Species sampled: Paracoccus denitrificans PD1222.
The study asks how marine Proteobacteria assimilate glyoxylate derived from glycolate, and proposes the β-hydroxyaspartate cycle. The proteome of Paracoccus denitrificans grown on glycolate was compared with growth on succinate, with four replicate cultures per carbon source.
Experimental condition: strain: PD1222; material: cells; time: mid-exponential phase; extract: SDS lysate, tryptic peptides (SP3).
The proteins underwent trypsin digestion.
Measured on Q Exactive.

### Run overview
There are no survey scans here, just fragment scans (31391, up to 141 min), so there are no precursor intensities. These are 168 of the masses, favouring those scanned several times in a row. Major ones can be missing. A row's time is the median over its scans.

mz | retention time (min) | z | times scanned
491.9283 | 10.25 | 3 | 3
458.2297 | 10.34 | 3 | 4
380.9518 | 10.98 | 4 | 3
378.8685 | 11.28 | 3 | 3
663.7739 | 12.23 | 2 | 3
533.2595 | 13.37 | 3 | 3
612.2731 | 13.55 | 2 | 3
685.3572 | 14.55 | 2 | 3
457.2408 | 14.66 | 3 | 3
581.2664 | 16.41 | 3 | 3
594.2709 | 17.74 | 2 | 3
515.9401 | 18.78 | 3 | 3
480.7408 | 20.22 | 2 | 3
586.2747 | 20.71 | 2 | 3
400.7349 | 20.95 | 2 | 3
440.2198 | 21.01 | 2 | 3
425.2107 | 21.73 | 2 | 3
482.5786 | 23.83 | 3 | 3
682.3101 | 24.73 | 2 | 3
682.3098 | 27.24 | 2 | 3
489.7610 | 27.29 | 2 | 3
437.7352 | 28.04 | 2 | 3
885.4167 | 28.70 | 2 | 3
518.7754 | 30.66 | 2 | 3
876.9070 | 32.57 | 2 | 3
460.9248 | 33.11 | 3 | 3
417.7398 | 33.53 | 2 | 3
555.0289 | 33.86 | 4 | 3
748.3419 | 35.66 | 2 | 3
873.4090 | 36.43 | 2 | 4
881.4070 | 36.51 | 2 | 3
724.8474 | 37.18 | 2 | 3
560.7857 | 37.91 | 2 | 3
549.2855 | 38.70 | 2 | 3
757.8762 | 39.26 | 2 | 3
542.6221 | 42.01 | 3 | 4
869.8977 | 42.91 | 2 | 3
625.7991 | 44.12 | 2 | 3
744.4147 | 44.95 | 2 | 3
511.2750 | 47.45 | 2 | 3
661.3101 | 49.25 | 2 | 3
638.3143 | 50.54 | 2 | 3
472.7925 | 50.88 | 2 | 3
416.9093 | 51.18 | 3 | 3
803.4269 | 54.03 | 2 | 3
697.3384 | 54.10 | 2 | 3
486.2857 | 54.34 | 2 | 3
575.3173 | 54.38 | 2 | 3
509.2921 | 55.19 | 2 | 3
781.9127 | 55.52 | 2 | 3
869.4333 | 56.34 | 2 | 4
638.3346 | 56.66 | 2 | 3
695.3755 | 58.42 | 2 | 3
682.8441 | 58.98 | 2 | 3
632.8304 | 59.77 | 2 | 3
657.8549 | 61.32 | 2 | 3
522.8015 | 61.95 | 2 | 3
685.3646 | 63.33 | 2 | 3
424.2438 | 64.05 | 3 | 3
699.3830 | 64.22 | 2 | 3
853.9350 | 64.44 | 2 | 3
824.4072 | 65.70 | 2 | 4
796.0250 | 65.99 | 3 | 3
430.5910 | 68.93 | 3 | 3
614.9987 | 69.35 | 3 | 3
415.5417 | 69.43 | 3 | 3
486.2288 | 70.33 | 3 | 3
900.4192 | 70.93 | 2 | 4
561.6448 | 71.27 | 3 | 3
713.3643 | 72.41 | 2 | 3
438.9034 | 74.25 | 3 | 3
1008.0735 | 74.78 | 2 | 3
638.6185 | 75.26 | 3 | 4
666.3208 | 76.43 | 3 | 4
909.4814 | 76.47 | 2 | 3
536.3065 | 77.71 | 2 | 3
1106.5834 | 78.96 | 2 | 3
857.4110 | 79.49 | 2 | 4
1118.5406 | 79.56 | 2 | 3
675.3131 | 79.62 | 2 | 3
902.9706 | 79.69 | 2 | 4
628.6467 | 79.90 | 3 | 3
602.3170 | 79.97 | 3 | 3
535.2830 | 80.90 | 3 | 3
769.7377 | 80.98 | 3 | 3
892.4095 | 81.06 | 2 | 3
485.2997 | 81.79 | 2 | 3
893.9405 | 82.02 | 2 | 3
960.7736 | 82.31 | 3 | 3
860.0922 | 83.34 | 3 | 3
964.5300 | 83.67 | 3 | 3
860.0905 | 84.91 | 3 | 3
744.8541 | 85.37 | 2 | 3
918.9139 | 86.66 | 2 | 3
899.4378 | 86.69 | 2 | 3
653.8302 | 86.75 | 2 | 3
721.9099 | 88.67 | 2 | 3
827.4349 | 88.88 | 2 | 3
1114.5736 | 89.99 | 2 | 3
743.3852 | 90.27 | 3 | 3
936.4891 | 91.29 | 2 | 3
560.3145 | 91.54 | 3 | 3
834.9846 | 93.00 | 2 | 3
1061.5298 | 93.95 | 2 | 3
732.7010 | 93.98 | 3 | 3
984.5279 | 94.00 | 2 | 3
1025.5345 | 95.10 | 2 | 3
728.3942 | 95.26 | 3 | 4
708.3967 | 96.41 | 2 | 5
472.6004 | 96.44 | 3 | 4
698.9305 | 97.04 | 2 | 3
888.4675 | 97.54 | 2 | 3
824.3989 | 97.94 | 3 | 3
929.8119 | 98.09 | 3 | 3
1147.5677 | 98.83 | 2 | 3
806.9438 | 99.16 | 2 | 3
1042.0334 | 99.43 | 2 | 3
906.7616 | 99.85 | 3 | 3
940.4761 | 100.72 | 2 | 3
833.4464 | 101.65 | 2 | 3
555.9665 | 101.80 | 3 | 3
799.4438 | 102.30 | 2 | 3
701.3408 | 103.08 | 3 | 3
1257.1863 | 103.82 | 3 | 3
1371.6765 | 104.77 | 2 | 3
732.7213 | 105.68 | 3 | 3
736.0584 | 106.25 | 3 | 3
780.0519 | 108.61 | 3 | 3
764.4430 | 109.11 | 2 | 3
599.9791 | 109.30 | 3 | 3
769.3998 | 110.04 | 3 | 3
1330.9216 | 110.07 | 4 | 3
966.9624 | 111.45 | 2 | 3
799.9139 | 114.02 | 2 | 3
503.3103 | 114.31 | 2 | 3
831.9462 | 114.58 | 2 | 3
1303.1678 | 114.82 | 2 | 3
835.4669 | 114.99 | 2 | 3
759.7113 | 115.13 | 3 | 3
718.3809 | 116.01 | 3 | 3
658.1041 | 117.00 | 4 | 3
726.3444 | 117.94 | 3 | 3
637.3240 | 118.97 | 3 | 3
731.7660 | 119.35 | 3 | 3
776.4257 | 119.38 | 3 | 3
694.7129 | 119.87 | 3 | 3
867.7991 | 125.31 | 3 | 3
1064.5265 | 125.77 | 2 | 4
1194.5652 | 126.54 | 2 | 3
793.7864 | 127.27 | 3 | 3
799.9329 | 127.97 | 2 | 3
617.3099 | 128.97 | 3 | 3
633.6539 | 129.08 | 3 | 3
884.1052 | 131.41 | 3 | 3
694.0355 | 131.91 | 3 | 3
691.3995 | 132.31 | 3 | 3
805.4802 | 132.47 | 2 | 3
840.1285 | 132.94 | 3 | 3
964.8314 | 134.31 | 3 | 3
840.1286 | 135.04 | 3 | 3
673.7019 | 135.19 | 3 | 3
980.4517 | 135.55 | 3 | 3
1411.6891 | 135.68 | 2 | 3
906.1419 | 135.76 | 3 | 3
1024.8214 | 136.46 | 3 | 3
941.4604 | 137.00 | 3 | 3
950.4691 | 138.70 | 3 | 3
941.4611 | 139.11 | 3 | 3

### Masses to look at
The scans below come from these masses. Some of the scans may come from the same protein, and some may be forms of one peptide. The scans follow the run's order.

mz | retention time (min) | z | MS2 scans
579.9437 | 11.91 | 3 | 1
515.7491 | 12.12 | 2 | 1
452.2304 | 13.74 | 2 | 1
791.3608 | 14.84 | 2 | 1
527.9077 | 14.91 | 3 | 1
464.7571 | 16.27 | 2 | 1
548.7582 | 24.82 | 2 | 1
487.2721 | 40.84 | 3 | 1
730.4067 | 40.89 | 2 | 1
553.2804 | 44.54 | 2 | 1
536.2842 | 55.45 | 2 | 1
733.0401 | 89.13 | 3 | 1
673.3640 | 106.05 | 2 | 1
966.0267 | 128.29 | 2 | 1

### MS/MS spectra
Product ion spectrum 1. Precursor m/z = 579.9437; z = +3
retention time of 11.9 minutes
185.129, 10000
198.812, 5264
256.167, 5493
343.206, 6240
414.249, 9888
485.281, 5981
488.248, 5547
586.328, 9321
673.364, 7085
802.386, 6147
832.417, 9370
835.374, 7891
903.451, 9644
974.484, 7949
Peptide candidates:
1. RYAGQGSDTESTAAAPR, fairly confident, 90%
Peak assignments: 343.206: y3; 414.249: y4; 485.281: y5; 586.328: y6; 673.364: y7; 835.374: b8; 903.451: y9

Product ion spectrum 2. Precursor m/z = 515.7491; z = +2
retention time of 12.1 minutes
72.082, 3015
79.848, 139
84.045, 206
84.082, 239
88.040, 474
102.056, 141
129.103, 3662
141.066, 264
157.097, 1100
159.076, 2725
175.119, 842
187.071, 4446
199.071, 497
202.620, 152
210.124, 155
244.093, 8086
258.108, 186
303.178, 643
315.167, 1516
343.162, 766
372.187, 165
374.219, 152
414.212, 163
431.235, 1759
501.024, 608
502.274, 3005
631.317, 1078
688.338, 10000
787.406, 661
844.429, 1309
Peptide candidates:
1. DAGVGEAGAGAR, confident, 99%
Peak assignments: 72.082: imm(V); 84.045: imm(E-18); 88.040: a1; 102.056: imm(E); 129.103: internal-GV-28; 157.097: internal-GV; 159.076: a2; 175.119: y1; 187.071: b2; 244.093: b3; 258.108: internal-GEA; 303.178: y3; 315.167: a4; 343.162: b4; 374.219: y4; 414.212: y5-17; 431.235: y5; 502.274: y6; 631.317: y7; 688.338: y8; 787.406: y9; 844.429: y10

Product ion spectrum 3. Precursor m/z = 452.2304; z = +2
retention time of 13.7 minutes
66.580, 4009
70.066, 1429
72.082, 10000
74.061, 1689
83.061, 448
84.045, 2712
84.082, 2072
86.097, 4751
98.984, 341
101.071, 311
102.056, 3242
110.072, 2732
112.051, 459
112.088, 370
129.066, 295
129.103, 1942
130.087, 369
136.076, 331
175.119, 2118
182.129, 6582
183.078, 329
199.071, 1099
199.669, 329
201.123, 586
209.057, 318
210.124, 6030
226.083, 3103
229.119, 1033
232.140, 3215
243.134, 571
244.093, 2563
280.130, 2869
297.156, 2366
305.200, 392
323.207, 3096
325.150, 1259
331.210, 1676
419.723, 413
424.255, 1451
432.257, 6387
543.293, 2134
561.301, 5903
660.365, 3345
Peptide candidates:
1. ENVETVGR, confident, 99%
Peak assignments: 72.082: imm(V); 74.061: imm(T); 84.045: imm(E-18); 102.056: a1; 112.088: imm(R-17); 175.119: y1; 201.123: internal-TV; 226.083: b2-18; 229.119: internal-VE; 232.140: y2; 244.093: b2; 325.150: b3-18; 331.210: y3; 432.257: y4; 543.293: y5-18; 561.301: y5; 660.365: y6

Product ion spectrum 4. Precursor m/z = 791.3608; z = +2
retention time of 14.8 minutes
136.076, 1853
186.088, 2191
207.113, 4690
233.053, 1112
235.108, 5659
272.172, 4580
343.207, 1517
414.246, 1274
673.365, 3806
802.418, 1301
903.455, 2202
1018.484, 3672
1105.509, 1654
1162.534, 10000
Relative to scan 1, this peptide measures about 156.10 Da lighter. Recurring here: scan 1's y3, y4, y7 and y9.
Peptide candidates:
1. YAGQGSDTESTAAAPR, confident, 99%
Peak assignments: 136.076: imm(Y); 186.088: internal-GQ; 207.113: a2; 235.108: b2; 272.172: y2; 343.207: y3; 414.246: y4; 673.365: y7; 903.455: y9; 1018.484: y10; 1105.509: y11; 1162.534: y12

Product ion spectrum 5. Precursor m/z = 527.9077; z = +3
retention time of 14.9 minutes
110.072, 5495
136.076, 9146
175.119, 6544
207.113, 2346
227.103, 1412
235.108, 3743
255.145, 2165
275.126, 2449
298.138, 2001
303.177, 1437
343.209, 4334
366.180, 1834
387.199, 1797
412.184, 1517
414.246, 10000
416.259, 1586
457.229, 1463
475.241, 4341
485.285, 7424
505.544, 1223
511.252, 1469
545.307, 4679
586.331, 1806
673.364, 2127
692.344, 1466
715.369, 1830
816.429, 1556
The same neutral mass as scan 4, at another charge and at about the same time. Recurring here: scan 4's b2, y3, y4 and y7.
Peptide candidates:
1. YAGQGSDTESTAAAPR, fairly confident, 90%
Peak assignments: 136.076: imm(Y); 175.119: y1; 207.113: a2; 235.108: b2; 255.145: y2-17; 343.209: y3; 414.246: y4; 485.285: y5; 586.331: y6; 673.364: y7
Probable second peptide in the scan: HHLSPETSM(+15.99)EIQR/3 at m/z 527.59, with 275.126: b2; 303.177: y2; 416.259: y3; 475.241: b4; 545.307: y4; 692.344: y5

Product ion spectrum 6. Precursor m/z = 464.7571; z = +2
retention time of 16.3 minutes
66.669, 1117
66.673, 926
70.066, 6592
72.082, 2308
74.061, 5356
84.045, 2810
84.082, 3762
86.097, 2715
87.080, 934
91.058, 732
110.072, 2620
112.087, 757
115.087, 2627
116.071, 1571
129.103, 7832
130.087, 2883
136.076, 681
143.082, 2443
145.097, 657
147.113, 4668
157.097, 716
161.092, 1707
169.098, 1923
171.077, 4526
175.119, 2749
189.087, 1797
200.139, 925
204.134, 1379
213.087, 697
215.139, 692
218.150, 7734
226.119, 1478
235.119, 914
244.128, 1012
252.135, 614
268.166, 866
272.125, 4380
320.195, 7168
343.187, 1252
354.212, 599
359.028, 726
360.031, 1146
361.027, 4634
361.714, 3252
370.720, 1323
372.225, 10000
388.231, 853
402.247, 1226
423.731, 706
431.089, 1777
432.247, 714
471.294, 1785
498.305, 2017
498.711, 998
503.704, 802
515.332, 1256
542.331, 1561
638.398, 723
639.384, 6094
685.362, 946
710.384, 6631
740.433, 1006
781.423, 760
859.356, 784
Peptide candidates:
1. STTPAVPAGK, confident, 99%
Peak assignments: 70.066: imm(P); 72.082: imm(V); 74.061: imm(T); 84.082: imm(K-17); 129.103: y1-18; 130.087: y1-17; 147.113: y1; 161.092: a2; 169.098: internal-PA; 171.077: b2-18; 189.087: b2; 204.134: y2; 226.119: internal-PAG; 268.166: internal-PAV; 272.125: b3-18; 320.195: y7^2; 354.212: y4-18; 361.714: y8-18^2; 370.720: y8^2; 372.225: y4; 471.294: y5; 542.331: y6; 639.384: y7; 740.433: y8

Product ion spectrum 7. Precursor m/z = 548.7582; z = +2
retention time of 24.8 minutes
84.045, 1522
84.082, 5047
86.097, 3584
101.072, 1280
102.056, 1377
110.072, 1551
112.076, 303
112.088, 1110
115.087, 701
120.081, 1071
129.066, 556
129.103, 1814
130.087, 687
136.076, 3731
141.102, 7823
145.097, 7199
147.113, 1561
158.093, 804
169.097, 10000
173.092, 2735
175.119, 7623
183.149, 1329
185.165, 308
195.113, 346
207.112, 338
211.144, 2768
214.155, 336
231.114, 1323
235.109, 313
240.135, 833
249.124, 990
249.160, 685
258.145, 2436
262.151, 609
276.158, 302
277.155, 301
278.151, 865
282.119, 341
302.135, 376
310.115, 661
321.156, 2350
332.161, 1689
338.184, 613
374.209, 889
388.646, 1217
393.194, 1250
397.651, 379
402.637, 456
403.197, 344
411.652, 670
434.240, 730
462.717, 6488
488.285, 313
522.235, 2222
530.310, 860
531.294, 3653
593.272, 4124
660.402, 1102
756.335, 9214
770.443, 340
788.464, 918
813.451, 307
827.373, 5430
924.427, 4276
Peptide candidates:
1. TAPAYAEMSR, confident, 99%
Peak assignments: 84.045: imm(E-18); 102.056: imm(E); 112.088: imm(R-17); 136.076: imm(Y); 141.102: internal-AP-28; 145.097: a2; 158.093: y1-17; 169.097: internal-AP; 173.092: b2; 175.119: y1; 207.112: internal-AY-28; 235.109: internal-AY; 240.135: internal-APA; 262.151: y2; 332.161: internal-PAY; 393.194: y3; 403.197: internal-APAY; 462.717: y8^2; 522.235: y4; 593.272: y5; 756.335: y6; 827.373: y7; 924.427: y8

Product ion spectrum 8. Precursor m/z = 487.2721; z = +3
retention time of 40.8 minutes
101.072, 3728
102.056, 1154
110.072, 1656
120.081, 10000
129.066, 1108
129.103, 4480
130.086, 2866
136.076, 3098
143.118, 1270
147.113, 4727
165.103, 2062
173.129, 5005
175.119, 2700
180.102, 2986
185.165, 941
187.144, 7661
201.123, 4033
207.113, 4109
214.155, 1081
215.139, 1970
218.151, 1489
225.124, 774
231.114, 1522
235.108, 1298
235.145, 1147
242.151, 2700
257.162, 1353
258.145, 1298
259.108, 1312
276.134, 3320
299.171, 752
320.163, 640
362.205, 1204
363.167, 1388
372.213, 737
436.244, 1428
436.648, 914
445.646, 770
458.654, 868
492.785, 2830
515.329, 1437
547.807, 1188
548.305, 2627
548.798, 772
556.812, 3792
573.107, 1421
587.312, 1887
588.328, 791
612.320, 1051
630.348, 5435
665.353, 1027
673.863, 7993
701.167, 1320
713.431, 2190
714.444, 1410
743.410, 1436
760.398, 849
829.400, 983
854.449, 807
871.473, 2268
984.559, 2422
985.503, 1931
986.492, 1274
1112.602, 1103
Peptide candidates:
1. ISFQIQRPQGSAK, confident, 99%
Peak assignments: 101.072: imm(Q); 120.081: imm(F); 129.103: y1-18; 130.086: y1-17; 147.113: y1; 173.129: a2; 201.123: b2; 207.113: internal-SF-28; 214.155: internal-QI-28; 218.151: y2; 235.108: internal-SF; 242.151: internal-QI; 276.134: internal-FQ; 362.205: y4; 363.167: internal-SFQ; 372.213: y7^2; 436.244: y8^2; 492.785: y9^2; 547.807: y10-18^2; 548.305: y10-17^2; 556.812: y10^2; 587.312: y6; 630.348: y11^2; 665.353: y12-17^2; 673.863: y12^2; 743.410: y7; 854.449: y8-17; 871.473: y8; 984.559: y9; 1112.602: y10

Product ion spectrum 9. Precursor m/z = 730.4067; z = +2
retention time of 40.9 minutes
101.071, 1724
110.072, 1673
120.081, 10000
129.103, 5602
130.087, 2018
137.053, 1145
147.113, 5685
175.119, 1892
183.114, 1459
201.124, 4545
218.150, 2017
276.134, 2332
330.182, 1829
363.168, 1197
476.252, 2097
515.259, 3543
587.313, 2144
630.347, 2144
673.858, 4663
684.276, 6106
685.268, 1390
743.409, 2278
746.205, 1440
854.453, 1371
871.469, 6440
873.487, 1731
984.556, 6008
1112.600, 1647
Same neutral mass as scan 8, at another charge and at about the same time. Recurring here: that scan's y2, y6, y7, y8, y9, y10, y11^2 and y12^2.
Peptide candidates:
1. ISFQIQRPQGSAK, confident, 99%
Peak assignments: 101.071: imm(Q); 120.081: imm(F); 129.103: y1-18; 130.087: y1-17; 147.113: y1; 183.114: b2-18; 201.124: b2; 218.150: y2; 276.134: internal-FQ; 330.182: b3-18; 363.168: internal-SFQ; 476.252: b4; 587.313: y6; 630.347: y11^2; 673.858: y12^2; 743.409: y7; 854.453: y8-17; 871.469: y8; 873.487: b7; 984.556: y9; 1112.600: y10

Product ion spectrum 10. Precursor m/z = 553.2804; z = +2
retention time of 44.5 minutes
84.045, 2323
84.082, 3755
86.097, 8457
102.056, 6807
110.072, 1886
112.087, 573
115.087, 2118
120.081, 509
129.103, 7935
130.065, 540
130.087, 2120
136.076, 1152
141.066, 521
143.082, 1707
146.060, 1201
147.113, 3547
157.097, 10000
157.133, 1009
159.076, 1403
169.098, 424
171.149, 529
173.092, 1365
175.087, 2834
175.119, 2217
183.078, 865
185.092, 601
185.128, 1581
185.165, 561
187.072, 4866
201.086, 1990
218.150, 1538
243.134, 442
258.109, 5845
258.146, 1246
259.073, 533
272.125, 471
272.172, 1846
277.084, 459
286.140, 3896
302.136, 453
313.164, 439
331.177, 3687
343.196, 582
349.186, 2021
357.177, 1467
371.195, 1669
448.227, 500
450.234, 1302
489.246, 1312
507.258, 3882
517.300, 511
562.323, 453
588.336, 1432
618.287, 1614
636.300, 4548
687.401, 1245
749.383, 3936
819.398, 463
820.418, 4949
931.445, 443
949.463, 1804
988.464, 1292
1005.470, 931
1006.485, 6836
Peptide candidates:
1. AAEM(+15.99)VAALDAK, confident, 99%
Peak assignments: 84.045: imm(E-18); 84.082: imm(K-17); 86.097: imm(L/I); 102.056: imm(E); 115.087: a2; 129.103: y1-18; 130.087: y1-17; 143.082: b2; 147.113: y1; 218.150: y2; 272.125: b3; 517.300: y5; 588.336: y6; 687.401: y7

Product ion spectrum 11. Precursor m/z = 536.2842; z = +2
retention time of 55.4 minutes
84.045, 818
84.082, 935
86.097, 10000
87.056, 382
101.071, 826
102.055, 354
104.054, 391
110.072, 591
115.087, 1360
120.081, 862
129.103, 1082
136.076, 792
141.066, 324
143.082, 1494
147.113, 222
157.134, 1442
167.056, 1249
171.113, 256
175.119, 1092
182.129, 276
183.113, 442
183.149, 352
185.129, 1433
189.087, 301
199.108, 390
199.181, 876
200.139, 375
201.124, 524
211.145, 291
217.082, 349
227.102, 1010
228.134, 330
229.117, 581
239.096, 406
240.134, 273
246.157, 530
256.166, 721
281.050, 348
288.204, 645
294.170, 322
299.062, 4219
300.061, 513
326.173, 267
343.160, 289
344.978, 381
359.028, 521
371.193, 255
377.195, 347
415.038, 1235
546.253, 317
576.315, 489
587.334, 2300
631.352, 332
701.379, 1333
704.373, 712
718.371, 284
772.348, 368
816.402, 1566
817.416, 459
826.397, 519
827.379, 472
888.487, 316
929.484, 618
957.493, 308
Peptide candidates:
1. AALDNPLMAR, confident, 99%
Peak assignments: 86.097: imm(L/I); 87.056: imm(N); 104.054: imm(M); 115.087: a2; 143.082: b2; 157.134: internal-AL-28; 175.119: y1; 183.149: internal-PL-28; 185.129: internal-AL; 201.124: internal-LD-28; 211.145: internal-PL; 229.117: internal-LD; 246.157: y2; 256.166: b3; 294.170: y5^2; 343.160: internal-LDN; 371.193: b4; 377.195: y3; 587.334: y5; 701.379: y6; 816.402: y7; 929.484: y8

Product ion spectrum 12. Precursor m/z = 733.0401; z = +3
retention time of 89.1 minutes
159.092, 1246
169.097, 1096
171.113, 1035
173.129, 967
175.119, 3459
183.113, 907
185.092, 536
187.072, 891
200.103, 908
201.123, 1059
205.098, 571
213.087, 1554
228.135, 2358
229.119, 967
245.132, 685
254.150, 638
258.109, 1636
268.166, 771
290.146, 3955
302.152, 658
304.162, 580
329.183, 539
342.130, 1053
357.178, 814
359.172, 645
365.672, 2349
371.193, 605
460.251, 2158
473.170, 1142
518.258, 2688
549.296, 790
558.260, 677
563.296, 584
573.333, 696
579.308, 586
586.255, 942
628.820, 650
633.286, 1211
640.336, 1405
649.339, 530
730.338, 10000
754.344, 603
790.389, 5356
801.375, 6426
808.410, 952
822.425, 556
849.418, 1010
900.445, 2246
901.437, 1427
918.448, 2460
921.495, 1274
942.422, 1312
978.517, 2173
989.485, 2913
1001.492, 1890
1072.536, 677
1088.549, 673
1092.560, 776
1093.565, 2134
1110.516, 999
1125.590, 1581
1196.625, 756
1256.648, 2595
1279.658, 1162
Peptide candidates:
1. VGWVHTQLGFATVAPDIDDR, confident, 99%
Peak assignments: 159.092: imm(W); 169.097: internal-AP; 171.113: internal-LG; 173.129: internal-TV-28; 175.119: y1; 183.113: internal-TV-18; 185.092: internal-PD-28; 201.123: internal-TV; 205.098: internal-GF; 213.087: internal-PD; 229.119: internal-DI; 268.166: internal-VAP; 290.146: y2; 365.672: y6^2; 518.258: y4; 563.296: b10^2; 579.308: b5; 633.286: y5; 640.336: b12-18^2; 649.339: b12^2; 730.338: y6; 801.375: y7; 808.410: b7; 900.445: y8; 921.495: b8; 978.517: b9; 1001.492: y9; 1072.536: y10; 1125.590: b10; 1196.625: b11; 1279.658: b12-18
Probable second peptide in the scan: GAVEPDEMLPAVAQGC(+57.02)IGVER/3 at m/z 733.36, with 228.135: b3; 304.162: y2; 357.178: b4; 460.251: y4; 573.333: y5; 790.389: y7; 918.448: y8; 942.422: b9; 989.485: y9; 1088.549: y10; 1110.516: b11; 1256.648: y12

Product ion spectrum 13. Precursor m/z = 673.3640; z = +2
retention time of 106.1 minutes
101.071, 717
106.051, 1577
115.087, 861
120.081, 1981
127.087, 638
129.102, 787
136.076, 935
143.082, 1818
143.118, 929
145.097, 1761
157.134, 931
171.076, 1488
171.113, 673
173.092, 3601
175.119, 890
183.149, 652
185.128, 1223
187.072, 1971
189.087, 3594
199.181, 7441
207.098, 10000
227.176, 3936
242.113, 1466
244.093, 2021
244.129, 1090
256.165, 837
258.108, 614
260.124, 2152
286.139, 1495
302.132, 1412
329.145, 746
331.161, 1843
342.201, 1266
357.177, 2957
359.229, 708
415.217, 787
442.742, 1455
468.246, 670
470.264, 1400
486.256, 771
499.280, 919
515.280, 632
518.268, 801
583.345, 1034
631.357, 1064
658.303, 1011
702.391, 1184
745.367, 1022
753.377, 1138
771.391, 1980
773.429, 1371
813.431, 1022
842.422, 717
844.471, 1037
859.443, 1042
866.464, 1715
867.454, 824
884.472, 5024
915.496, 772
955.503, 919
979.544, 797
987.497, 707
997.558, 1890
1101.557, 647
Peptide candidates:
1. LLDQLTEALAATS, confident, 99%
Peak assignments: 101.071: imm(Q); 106.051: y1; 115.087: internal-AA-28; 143.082: internal-AA; 145.097: internal-AT-28; 157.134: internal-AL-28; 173.092: internal-AT; 185.128: internal-AL; 189.087: y2-18; 199.181: a2; 207.098: y2; 227.176: b2; 244.093: internal-DQ; 244.129: internal-AAT; 256.165: internal-ALA; 260.124: y3-18; 331.161: y4-18; 342.201: b3; 415.217: internal-LTEA; 470.264: b4; 515.280: y6-18; 583.345: b5; 745.367: y8-18; 813.431: b7; 866.464: b8-18; 867.454: b8-17; 884.472: b8; 979.544: b9-18; 987.497: y10-17; 997.558: b9
Probable second peptide in the scan: DAVAAADAAYDAAAAALSQQR/3 at m/z 674.00, with 175.119: y1; 187.072: b2; 286.139: b3; 357.177: b4; 518.268: y4; 631.357: y5; 702.391: y6; 773.429: y7; 915.496: y9

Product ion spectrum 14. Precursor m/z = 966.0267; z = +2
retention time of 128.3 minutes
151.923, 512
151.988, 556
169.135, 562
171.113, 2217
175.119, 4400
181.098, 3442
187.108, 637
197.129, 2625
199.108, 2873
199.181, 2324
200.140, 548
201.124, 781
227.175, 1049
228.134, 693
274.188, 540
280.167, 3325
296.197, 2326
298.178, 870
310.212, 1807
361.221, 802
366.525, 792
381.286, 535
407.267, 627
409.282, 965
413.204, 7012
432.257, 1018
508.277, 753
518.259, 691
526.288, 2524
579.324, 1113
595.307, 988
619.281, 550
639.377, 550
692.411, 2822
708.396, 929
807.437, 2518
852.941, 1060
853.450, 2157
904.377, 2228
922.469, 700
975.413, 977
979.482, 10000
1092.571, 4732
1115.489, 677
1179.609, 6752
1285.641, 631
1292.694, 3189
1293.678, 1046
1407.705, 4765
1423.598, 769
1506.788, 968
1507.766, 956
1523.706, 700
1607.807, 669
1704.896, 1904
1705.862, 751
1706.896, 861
Peptide candidates:
1. ILPTVDLSLGDDLFASVR, confident, 99%
Peak assignments: 171.113: internal-LG; 175.119: y1; 181.098: internal-PT-18; 187.108: internal-SV; 199.108: internal-PT; 199.181: a2; 201.124: internal-TV; 227.175: b2; 274.188: y2; 280.167: internal-PTV-18; 298.178: internal-PTV; 361.221: y3; 407.267: b4-18; 413.204: internal-PTVD; 432.257: y4; 526.288: internal-PTVDL; 579.324: y5; 639.377: b6; 692.411: y6; 807.437: y7; 852.941: y16^2; 853.450: y16^2+i; 922.469: y8; 979.482: y9; 1092.571: y10; 1179.609: y11; 1292.694: y12; 1407.705: y13; 1506.788: y14; 1607.807: y15; 1704.896: y16
Probable second peptide in the scan: VPVIVDFWAPWC(+57.02)GPC(+57.02)K/2 at m/z 965.97, with 197.129: b2; 296.197: b3; 409.282: b4; 904.377: y7; 975.413: y8; 1423.598: y11

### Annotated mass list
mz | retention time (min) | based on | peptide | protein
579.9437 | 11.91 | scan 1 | RYAGQGSDTESTAAAPR | Replication protein, putative (A1B652)
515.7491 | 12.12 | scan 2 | DAGVGEAGAGAR | Periplasmic binding protein (A1AYS0)
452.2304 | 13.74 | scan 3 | ENVETVGR | Periplasmic binding protein (A1AYS0)
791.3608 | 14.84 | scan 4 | YAGQGSDTESTAAAPR | Replication protein, putative (A1B652)
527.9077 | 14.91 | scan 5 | YAGQGSDTESTAAAPR | Replication protein, putative (A1B652)
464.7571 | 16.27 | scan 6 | STTPAVPAGK | Replication protein, putative (A1B652)
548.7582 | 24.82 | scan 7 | TAPAYAEMSR | Periplasmic binding protein (A1AYS0)
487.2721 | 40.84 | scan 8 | ISFQIQRPQGSAK | Replication protein, putative (A1B652)
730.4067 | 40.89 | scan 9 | ISFQIQRPQGSAK | Replication protein, putative (A1B652)
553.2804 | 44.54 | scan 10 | AAEM(+15.99)VAALDAK | Periplasmic binding protein (A1AYS0)
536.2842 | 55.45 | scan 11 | AALDNPLMAR | Periplasmic binding protein (A1AYS0)
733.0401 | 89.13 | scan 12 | VGWVHTQLGFATVAPDIDDR | Periplasmic binding protein (A1AYS0)
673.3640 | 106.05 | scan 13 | LLDQLTEALAATS | Periplasmic binding protein (A1AYS0)
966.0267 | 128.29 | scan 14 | ILPTVDLSLGDDLFASVR | Periplasmic binding protein (A1AYS0)

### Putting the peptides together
- Scans 1, 4, 5, 6, 8 and 9: 4 peptides of Replication protein, putative (Pden_2912, A1B652). These scans cover residues 292-318 and 321-333 of its 369 residues.
- Scans 2, 3, 7, 10, 11, 12, 13 and 14: 8 peptides of Periplasmic binding protein (Pden_0300, A1AYS0). These scans cover residues 107-142, 150-160, 193-212, 238-259 and 289-301 of its 301 residues.